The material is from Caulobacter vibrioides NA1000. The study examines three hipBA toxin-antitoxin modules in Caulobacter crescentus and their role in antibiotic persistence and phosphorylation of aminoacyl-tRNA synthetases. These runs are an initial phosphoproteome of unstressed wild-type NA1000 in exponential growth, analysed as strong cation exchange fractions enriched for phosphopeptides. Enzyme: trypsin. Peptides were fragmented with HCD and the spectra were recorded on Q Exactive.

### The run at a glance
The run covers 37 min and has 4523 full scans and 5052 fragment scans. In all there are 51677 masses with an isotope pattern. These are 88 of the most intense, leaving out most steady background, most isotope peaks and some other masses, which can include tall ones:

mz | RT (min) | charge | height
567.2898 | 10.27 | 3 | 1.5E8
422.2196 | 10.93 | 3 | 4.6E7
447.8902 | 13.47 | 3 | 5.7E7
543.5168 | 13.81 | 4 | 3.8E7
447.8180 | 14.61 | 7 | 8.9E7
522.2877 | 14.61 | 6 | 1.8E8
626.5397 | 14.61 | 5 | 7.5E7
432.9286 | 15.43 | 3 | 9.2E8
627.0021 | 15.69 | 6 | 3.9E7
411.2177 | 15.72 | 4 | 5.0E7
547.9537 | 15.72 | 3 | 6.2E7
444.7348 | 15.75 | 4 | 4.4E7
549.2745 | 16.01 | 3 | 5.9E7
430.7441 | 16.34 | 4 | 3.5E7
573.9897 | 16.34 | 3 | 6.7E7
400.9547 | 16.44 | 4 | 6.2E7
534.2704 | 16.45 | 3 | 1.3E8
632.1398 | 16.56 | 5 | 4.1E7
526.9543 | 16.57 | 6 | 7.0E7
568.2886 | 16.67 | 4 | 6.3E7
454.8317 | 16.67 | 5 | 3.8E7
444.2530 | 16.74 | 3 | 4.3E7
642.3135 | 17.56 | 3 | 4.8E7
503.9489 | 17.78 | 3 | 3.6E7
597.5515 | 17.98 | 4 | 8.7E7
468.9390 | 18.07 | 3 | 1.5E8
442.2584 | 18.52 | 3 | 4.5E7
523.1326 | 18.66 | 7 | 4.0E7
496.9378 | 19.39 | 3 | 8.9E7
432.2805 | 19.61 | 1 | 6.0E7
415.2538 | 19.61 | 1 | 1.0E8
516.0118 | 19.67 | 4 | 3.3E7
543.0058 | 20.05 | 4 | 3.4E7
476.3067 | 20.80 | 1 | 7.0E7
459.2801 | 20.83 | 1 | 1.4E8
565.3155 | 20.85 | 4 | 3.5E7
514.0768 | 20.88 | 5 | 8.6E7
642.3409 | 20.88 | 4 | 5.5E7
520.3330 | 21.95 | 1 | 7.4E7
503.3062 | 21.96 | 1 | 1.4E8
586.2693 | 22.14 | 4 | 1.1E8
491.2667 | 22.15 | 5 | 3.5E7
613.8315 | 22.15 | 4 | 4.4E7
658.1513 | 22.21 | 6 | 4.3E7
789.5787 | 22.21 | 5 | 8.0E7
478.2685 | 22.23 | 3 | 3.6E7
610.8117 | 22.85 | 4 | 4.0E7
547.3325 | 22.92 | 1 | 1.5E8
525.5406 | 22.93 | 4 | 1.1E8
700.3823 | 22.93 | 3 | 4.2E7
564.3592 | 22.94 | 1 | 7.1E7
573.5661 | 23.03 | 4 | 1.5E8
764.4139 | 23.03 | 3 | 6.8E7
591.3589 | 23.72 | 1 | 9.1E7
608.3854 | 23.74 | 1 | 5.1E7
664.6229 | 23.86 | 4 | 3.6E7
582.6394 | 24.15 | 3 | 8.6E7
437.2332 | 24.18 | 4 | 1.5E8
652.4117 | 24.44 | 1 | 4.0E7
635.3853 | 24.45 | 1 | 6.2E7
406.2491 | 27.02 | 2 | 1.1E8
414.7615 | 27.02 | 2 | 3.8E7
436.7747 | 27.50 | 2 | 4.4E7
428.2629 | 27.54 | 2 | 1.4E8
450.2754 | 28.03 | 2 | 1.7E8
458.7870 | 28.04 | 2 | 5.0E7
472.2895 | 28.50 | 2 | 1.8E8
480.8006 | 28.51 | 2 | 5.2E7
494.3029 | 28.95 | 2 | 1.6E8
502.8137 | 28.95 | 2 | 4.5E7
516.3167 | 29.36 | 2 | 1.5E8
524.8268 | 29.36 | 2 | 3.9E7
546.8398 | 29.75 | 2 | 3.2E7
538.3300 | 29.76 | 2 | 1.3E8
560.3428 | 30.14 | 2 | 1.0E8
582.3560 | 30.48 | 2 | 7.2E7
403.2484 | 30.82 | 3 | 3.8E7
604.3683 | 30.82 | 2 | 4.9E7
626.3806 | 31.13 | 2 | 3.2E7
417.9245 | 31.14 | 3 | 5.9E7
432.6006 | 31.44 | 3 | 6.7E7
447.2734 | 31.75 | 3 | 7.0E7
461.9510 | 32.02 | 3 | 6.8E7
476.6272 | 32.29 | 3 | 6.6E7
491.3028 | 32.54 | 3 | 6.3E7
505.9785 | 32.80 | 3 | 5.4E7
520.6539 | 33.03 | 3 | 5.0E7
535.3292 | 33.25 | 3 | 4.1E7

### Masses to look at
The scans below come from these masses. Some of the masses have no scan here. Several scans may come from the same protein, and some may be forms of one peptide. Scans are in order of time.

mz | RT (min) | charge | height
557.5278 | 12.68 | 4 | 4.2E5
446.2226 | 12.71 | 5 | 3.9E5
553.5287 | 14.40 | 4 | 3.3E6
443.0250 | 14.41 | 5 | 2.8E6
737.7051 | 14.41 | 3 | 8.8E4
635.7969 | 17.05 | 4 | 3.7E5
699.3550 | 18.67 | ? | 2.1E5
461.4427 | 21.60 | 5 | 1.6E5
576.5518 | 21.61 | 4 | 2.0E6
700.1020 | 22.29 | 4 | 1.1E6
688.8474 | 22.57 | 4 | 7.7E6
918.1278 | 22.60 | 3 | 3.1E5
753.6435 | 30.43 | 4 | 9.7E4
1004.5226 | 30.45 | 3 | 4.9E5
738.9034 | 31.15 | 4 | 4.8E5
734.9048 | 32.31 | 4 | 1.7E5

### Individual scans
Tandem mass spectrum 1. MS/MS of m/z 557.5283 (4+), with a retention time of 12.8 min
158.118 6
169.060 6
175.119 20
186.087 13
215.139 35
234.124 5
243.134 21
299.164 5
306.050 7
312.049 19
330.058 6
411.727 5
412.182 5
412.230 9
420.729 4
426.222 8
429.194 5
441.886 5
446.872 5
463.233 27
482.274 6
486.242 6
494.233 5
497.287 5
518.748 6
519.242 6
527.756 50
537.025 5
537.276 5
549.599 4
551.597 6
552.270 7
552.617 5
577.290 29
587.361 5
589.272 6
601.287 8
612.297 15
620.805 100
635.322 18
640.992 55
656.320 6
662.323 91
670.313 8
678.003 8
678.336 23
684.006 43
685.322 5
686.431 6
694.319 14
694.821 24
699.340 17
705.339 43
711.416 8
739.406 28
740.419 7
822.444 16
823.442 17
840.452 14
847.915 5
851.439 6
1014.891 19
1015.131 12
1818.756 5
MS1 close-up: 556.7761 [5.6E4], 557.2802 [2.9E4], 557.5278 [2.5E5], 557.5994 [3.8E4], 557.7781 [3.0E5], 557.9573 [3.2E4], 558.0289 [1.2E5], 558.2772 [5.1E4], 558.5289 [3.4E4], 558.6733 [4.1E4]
Suggested sequence: LEARPTATM(ox)SVEAQERHER [0.99]
Source protein: RNA polymerase-binding transcription factor DksA (dksA, B8H0C0)
Annotated peaks:
175.119,y1
299.164,y4++
463.233,y7++
527.756,y8++
577.290,y9++
620.805,y10++
694.319,y11++
662.323,y17+++
705.339,y18+++
243.134,b2
739.406,b7
840.452,b8
420.729,b8++
518.748,y8-H2O++
519.242,y8-NH3++
612.297,y10-NH3++
685.322,y11-H2O++
822.444,b8-H2O
823.442,b8-NH3
411.727,b8-H2O++
678.336,b13-H2O++
215.139,a2
711.416,a7

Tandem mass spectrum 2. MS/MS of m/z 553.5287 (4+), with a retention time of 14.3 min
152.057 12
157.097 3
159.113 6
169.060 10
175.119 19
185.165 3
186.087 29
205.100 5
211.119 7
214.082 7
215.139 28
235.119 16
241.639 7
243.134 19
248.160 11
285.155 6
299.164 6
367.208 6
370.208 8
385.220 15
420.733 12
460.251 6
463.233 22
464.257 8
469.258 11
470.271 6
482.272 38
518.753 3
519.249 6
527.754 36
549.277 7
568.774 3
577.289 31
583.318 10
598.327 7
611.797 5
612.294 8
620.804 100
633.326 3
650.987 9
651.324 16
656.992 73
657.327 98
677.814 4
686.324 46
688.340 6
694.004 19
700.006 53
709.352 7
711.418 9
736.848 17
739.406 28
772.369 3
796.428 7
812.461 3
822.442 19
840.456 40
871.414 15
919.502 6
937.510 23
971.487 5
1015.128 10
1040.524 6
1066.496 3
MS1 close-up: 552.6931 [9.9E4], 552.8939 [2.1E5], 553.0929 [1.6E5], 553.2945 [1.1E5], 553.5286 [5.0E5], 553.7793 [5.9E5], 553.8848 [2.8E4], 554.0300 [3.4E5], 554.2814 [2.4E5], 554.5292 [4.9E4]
Against scan 1, the neutral mass is about 16.00 Da lighter. The peaks in common include scan 1's b8, b8++, y1, y4++, y7++, y8++, y9++ and y10++. Moved by the same mass, divided by the ion's charge: scan 1's y11++ to 686.324, y17+++ to 656.992, y18+++ to 700.006.
Suggested sequence: LEARPTATMSVEAQERHER [0.99]
Source protein: RNA polymerase-binding transcription factor DksA (dksA, B8H0C0)
Annotated peaks:
175.119,y1
299.164,y4++
463.233,y7++
527.754,y8++
577.289,y9++
620.804,y10++
686.324,y11++
736.848,y12++
772.369,y13++
871.414,y15++
656.992,y17+++
700.006,y18+++
243.134,b2
470.271,b4
739.406,b7
370.208,b7++
840.456,b8
420.733,b8++
518.753,y8-H2O++
568.774,y9-NH3++
611.797,y10-H2O++
612.294,y10-NH3++
677.814,y11-NH3++
822.442,b8-H2O
1040.524,b10-H2O
215.139,a2
711.418,a7
812.461,a8
657.327,y17+++ M+1

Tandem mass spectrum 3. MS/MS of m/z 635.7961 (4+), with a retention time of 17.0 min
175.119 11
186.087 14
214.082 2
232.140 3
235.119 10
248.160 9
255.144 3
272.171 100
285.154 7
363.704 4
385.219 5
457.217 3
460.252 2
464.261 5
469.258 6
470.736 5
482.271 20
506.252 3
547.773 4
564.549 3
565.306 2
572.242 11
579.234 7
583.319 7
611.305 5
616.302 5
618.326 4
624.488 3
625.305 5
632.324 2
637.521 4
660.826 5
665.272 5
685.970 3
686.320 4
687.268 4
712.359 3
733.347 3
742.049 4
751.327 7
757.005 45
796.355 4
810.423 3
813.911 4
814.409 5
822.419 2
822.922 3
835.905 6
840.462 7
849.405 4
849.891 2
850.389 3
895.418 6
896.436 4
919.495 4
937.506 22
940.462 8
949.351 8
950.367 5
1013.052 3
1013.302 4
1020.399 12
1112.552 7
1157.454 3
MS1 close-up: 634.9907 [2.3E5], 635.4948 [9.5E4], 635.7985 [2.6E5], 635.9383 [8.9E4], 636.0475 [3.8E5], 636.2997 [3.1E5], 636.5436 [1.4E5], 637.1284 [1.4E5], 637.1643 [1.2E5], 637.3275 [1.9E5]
Suggested sequence: VDRVFHADATHAFDDDRANDPR [0.90]
Source protein: Dienelactone hydrolase-related protein (CCNA_00085, A0A0H3C4G2)
Annotated peaks:
175.119,y1
272.171,y2
940.462,b8
470.736,b8++
506.252,b9++
1112.552,b10
625.305,b11++
660.826,b12++
757.005,b20+++
255.144,y2-NH3
547.773,b10-H2O++
616.302,b11-H2O++
186.087,int(AN)
457.217,int(THAF)

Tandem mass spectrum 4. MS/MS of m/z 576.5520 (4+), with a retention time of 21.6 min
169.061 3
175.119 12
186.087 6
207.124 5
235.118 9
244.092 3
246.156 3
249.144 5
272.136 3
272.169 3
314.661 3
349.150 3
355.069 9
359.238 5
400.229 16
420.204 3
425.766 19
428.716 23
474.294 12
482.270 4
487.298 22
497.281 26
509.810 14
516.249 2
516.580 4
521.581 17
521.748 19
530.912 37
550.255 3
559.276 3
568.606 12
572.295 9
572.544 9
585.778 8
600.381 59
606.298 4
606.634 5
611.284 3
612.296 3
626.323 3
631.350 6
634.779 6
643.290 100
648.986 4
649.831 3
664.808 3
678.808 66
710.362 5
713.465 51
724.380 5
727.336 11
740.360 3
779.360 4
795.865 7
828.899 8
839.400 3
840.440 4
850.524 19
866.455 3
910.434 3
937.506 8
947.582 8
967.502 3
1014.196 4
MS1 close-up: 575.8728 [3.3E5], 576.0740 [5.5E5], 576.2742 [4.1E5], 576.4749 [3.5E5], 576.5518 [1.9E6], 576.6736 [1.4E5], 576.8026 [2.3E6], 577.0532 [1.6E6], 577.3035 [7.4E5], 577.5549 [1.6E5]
Suggested sequence: RDAERLDADGADAPHLIQLAR [0.99]
Source protein: precorrin-2 dehydrogenase (CCNA_00024, A0A0H3C2J6)
Annotated peaks:
175.119,y1
246.156,y2
359.238,y3
487.298,y4
600.381,y5
713.465,y6
850.524,y7
425.766,y7++
947.582,y8
474.294,y8++
509.810,y9++
631.350,y12++
724.380,y14++
272.136,b2
314.661,b5++
428.716,b7++
521.748,b9++
550.255,b10++
585.778,b11++
643.290,b12++
678.808,b13++
727.336,b14++
795.865,b15++
530.912,b15+++
568.606,b16+++
606.298,b17+++
648.986,b18+++
710.362,b20+++
611.284,b5-NH3
839.400,b7-NH3
420.204,b7-NH3++
910.434,b8-NH3
634.779,b12-NH3++
572.295,p-NH3++++
207.124,int(PH-CO)
235.118,int(PH)
244.092,int(ADG)
572.544,p-NH3++++ M+1
606.634,b17+++ M+1

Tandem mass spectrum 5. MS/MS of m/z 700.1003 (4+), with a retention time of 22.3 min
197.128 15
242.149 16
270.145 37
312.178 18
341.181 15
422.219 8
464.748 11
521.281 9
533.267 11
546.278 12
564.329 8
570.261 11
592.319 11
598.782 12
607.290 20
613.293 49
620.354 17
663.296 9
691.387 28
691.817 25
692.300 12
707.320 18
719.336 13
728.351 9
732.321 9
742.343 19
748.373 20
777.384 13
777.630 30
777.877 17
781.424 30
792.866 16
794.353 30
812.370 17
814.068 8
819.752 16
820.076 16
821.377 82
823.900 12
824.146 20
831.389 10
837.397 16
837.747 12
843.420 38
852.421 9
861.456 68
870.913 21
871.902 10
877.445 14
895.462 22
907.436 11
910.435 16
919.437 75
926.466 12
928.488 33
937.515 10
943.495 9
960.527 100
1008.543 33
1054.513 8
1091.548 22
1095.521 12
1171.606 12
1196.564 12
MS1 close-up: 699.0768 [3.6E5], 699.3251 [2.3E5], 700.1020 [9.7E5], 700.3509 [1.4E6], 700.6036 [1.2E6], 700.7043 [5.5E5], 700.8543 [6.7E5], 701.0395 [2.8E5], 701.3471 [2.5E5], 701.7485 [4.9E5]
Suggested sequence: (fo)-QIAGGVHGLVPVGTTGETSTLSHEEHR [0.90]
Source protein: 4-hydroxy-tetrahydrodipicolinate synthase (dapA, Q9A900)
Annotated peaks:
312.178,y2
570.261,y4
707.320,y5
794.353,y6
907.436,y7
1095.521,y9
1196.564,y10
598.782,y10++
691.817,y12++
742.343,y13++
792.866,y14++
821.377,y15++
870.913,y16++
919.437,y17++
613.293,y17+++
843.420,y25+++
270.145,b2
341.181,b3
748.373,b8
861.456,b9
960.527,b10
895.462,b19++
812.370,y15-H2O++
910.435,y17-H2O++
943.495,b10-NH3
242.149,a2
197.128,int(VP)

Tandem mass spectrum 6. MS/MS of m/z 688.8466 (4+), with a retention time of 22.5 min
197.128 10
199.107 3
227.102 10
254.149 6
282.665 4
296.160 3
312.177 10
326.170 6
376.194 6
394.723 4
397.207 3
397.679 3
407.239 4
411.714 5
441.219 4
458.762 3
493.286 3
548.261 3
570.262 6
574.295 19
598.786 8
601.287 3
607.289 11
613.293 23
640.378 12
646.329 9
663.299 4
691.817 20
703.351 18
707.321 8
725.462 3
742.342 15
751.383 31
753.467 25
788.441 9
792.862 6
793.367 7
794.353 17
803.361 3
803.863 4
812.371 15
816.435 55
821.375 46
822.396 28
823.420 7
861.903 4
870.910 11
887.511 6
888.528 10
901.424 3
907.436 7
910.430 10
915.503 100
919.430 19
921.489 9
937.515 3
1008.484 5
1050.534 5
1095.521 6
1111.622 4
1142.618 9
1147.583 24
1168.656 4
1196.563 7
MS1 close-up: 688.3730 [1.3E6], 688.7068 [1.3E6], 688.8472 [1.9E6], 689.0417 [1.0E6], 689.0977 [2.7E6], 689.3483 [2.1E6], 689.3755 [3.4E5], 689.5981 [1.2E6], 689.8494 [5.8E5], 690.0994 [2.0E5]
Against scan 5, this peptide measures about 45.01 Da lighter. Shared peaks include that scan's y10++, y12++, y13++, y14++, y15++, y16++, y17++ and y17+++. Moved by the same mass: scan 5's b3 to 296.160, b8 to 703.351, b9 to 816.435, b10 to 915.503.
Suggested sequence: (pyro)-QIAGGVHGLVPVGTTGETSTLSHEEHR [0.99]
Source protein: 4-hydroxy-tetrahydrodipicolinate synthase (dapA, Q9A900)
Annotated peaks:
312.177,y2
441.219,y3
570.262,y4
707.321,y5
794.353,y6
397.679,y6++
907.436,y7
1008.484,y8
1095.521,y9
548.261,y9++
1196.563,y10
598.786,y10++
691.817,y12++
742.342,y13++
792.862,y14++
821.375,y15++
870.910,y16++
919.430,y17++
613.293,y17+++
296.160,b3
646.329,b7
703.351,b8
816.435,b9
915.503,b10
1111.622,b12
812.371,y15-H2O++
861.903,y16-H2O++
910.430,y17-H2O++
197.128,a2
788.441,a9
887.511,a10
254.149,int(PVG)
407.239,int(VHGL)
793.367,y14++ M+1
Another precursor seems to contribute: GRIIAELYPEVAPNHVER (3+), giving b6 640.378, y6 751.383, y8 921.489, y9 1050.534, b10 1142.618, y10 1147.583

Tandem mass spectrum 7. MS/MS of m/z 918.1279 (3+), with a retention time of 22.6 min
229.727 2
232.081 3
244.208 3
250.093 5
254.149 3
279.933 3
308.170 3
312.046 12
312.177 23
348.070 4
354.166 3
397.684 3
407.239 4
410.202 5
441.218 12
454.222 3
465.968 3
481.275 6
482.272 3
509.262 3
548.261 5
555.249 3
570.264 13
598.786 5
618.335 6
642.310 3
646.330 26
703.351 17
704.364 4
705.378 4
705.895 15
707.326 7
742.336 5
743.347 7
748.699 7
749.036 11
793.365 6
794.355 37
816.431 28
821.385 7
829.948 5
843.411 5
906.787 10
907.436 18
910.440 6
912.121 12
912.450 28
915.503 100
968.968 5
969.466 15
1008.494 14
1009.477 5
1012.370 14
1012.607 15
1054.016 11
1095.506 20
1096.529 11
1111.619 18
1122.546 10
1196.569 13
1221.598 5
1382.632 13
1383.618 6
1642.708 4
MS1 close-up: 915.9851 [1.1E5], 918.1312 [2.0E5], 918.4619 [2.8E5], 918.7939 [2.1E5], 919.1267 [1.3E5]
The same neutral mass as scan 6, at another charge and at about the same time. Recurring here: that scan's y7, y8, y9, y9++, y10, y10++, y13++ and y15++.
Suggested sequence: (pyro)-QIAGGVHGLVPVGTTGETSTLSHEEHR [0.99]
Source protein: 4-hydroxy-tetrahydrodipicolinate synthase (dapA, Q9A900)
Annotated peaks:
312.177,y2
441.218,y3
570.264,y4
707.326,y5
354.166,y5++
794.355,y6
397.684,y6++
907.436,y7
454.222,y7++
1008.494,y8
1095.506,y9
548.261,y9++
1196.569,y10
598.786,y10++
1382.632,y12
742.336,y13++
821.385,y15++
968.968,y18++
1054.016,y20++
1122.546,y21++
410.202,b5
509.262,b6
646.330,b7
703.351,b8
816.431,b9
915.503,b10
1111.619,b12
910.440,y17-H2O++
705.378,b16-H2O++
481.275,a6
618.335,a7
912.121,p-H2O+++
912.450,p-NH3+++
254.149,int(PVG)
308.170,int(HGL)
407.239,int(VHGL)

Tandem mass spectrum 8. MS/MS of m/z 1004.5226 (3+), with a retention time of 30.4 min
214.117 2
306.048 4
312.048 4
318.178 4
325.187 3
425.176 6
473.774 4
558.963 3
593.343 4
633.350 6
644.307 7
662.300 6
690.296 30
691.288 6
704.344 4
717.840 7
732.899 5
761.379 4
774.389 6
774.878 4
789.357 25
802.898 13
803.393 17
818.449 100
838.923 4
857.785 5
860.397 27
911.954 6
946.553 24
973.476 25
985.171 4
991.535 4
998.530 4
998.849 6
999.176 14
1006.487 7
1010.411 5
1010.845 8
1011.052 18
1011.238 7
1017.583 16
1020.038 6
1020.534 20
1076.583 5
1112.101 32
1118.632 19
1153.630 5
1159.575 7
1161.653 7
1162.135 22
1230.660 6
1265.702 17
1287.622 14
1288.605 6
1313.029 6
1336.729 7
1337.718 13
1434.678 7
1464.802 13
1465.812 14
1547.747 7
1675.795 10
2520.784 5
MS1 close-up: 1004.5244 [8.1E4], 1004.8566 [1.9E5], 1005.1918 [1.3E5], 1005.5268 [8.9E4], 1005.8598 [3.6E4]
Suggested sequence: (pyro)-QNAQQHVALGQEFLGAAFTAKPGAVFTAR [0.99]
Source protein: Parvulin-like PPIase (CCNA_01971, A0A0H3C975)
Annotated peaks:
593.343,y5
818.449,y8
946.553,y9
473.774,y9++
1017.583,y10
1118.632,y11
1265.702,y12
633.350,y12++
1336.729,y13
1464.802,y15
732.899,y15++
991.535,y19++
1020.038,y20++
1076.583,y21++
1112.101,y22++
1161.653,y23++
425.176,b4
690.296,b6
789.357,b7
860.397,b8
973.476,b9
1287.622,b12
644.307,b12++
1434.678,b13
717.840,b13++
1547.747,b14
774.389,b14++
802.898,b15++
1675.795,b16
1011.052,y20-H2O++
662.300,a6
998.530,p-H2O+++
998.849,p-NH3+++
318.178,int(FLG)
325.187,int(PGAV)
803.393,b15++ M+1
999.176,p-NH3+++ M+1
1465.812,y15 M+1

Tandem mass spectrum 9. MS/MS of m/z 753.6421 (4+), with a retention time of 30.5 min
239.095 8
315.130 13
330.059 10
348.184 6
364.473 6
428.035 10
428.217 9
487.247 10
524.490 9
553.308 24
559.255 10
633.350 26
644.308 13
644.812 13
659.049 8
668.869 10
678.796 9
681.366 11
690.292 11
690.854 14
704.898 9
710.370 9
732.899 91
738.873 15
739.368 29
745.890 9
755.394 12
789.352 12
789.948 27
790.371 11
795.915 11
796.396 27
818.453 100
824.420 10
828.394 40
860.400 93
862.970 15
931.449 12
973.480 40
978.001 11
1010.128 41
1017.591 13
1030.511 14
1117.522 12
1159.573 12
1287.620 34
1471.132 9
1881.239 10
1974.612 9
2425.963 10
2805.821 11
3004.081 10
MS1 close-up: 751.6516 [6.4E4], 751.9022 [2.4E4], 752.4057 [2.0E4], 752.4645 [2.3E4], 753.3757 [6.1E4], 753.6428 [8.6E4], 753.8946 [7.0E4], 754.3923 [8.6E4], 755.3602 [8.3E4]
The same neutral mass as scan 8, at another charge and at about the same time. Recurring here: scan 8's b8, b9, b12, b12++, y8, y10, y12++ and y15++.
Suggested sequence: (pyro)-QNAQQHVALGQEFLGAAFTAKPGAVFTAR [0.90]
Source protein: Parvulin-like PPIase (CCNA_01971, A0A0H3C975)
Annotated peaks:
818.453,y8
1017.591,y10
633.350,y12++
668.869,y13++
732.899,y15++
862.970,y17++
690.292,b6
789.352,b7
860.400,b8
973.480,b9
487.247,b9++
1030.511,b10
1287.620,b12
644.308,b12++
315.130,int(GQE)
644.812,b12++ M+1

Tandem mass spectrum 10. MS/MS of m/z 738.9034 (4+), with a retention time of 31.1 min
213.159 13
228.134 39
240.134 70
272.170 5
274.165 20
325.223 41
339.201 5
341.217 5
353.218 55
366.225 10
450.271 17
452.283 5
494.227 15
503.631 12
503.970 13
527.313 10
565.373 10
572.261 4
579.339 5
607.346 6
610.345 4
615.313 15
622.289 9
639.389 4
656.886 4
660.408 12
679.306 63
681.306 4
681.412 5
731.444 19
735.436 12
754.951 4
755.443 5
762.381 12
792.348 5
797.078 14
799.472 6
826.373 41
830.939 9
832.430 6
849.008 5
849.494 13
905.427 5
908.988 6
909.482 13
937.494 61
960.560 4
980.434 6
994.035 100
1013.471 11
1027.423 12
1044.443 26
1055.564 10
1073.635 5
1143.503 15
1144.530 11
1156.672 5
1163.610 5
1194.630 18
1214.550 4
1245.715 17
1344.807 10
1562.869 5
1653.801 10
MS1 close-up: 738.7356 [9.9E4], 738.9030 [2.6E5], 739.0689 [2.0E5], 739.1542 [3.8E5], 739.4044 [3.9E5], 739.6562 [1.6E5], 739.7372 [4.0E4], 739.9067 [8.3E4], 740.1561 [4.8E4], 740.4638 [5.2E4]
Suggested sequence: IVPAALPPLAEVKPQLTAVW(diox)FGQEM(ox)AK [0.40]
Source protein: Parvulin-like PPIase (CCNA_01971, A0A0H3C975), if the peptide is right
Annotated peaks:
494.227,y4
622.289,y5
679.306,y6
826.373,y7
1044.443,y8
1143.503,y9
572.261,y9++
1214.550,y10
1653.801,y14
1194.630,y21++
213.159,b2
452.283,b5
565.373,b6
615.313,y6-CH4SO
762.381,y7-CH4SO
1027.423,y8-NH3
240.134,int(PAA)
325.223,int(VKP)
339.201,int(PQL)
353.218,int(PAAL)
450.271,int(PAALP)
607.346,int(PPLAEV)

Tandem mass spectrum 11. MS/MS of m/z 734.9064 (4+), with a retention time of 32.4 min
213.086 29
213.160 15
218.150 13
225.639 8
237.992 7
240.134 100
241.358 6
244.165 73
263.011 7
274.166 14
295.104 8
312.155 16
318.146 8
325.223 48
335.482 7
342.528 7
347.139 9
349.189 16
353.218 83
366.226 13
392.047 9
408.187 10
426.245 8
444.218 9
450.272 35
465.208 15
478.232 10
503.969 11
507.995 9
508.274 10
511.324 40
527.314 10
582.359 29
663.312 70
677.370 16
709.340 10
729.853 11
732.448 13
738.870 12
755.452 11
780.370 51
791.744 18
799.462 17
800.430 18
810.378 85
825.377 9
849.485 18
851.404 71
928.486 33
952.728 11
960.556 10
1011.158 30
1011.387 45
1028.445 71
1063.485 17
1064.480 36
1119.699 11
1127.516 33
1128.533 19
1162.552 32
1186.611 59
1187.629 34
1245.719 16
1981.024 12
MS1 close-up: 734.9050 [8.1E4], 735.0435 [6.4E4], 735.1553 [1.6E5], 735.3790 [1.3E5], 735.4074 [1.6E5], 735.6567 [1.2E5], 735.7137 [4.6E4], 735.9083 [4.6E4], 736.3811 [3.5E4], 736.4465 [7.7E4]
Suggested sequence: IVPAALPPLAEVKPQLTAVW(diox)FGQEMAK [0.40]
Source protein: Parvulin-like PPIase (CCNA_01971, A0A0H3C975), if the peptide is right
Annotated peaks:
218.150,y2
349.189,y3
478.232,y4
663.312,y6
810.378,y7
1028.445,y8
1127.516,y9
1186.611,y21++
213.160,b2
240.134,int(PAA)
325.223,int(VKP)
353.218,int(PAAL)
450.272,int(PAALP)
465.208,int(VW(diox)F)
508.274,int(PPLAE)

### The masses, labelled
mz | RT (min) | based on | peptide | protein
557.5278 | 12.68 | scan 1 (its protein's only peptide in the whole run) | LEARPTATM(ox)SVEAQERHER | dksA (rests on one peptide)
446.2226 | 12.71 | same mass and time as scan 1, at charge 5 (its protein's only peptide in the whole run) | LEARPTATM(ox)SVEAQERHER | dksA (rests on one peptide)
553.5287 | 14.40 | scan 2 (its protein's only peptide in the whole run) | LEARPTATMSVEAQERHER | dksA (rests on one peptide)
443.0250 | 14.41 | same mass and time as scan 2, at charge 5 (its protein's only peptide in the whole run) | LEARPTATMSVEAQERHER | dksA (rests on one peptide)
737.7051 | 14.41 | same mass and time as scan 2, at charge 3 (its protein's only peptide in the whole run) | LEARPTATMSVEAQERHER | dksA (rests on one peptide)
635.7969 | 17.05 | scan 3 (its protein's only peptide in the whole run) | VDRVFHADATHAFDDDRANDPR | Dienelactone hydrolase-related protein (A0A0H3C4G2) (rests on one peptide)
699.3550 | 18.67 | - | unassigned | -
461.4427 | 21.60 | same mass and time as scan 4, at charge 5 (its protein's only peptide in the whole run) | RDAERLDADGADAPHLIQLAR | precorrin-2 dehydrogenase (A0A0H3C2J6) (rests on one peptide)
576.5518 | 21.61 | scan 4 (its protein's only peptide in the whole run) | RDAERLDADGADAPHLIQLAR | precorrin-2 dehydrogenase (A0A0H3C2J6) (rests on one peptide)
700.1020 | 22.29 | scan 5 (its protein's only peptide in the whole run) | (fo)-QIAGGVHGLVPVGTTGETSTLSHEEHR | dapA (rests on one peptide)
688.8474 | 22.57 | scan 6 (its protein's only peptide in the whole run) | (pyro)-QIAGGVHGLVPVGTTGETSTLSHEEHR | dapA (rests on one peptide)
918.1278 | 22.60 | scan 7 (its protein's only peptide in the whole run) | (pyro)-QIAGGVHGLVPVGTTGETSTLSHEEHR | dapA (rests on one peptide)
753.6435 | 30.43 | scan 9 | (pyro)-QNAQQHVALGQEFLGAAFTAKPGAVFTAR | Parvulin-like PPIase (A0A0H3C975)
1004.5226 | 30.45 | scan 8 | (pyro)-QNAQQHVALGQEFLGAAFTAKPGAVFTAR | Parvulin-like PPIase (A0A0H3C975)
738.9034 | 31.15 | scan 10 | IVPAALPPLAEVKPQLTAVW(diox)FGQEM(ox)AK (only a guess) | Parvulin-like PPIase (A0A0H3C975), if the peptide is right
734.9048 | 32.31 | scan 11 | IVPAALPPLAEVKPQLTAVW(diox)FGQEMAK (only a guess) | Parvulin-like PPIase (A0A0H3C975), if the peptide is right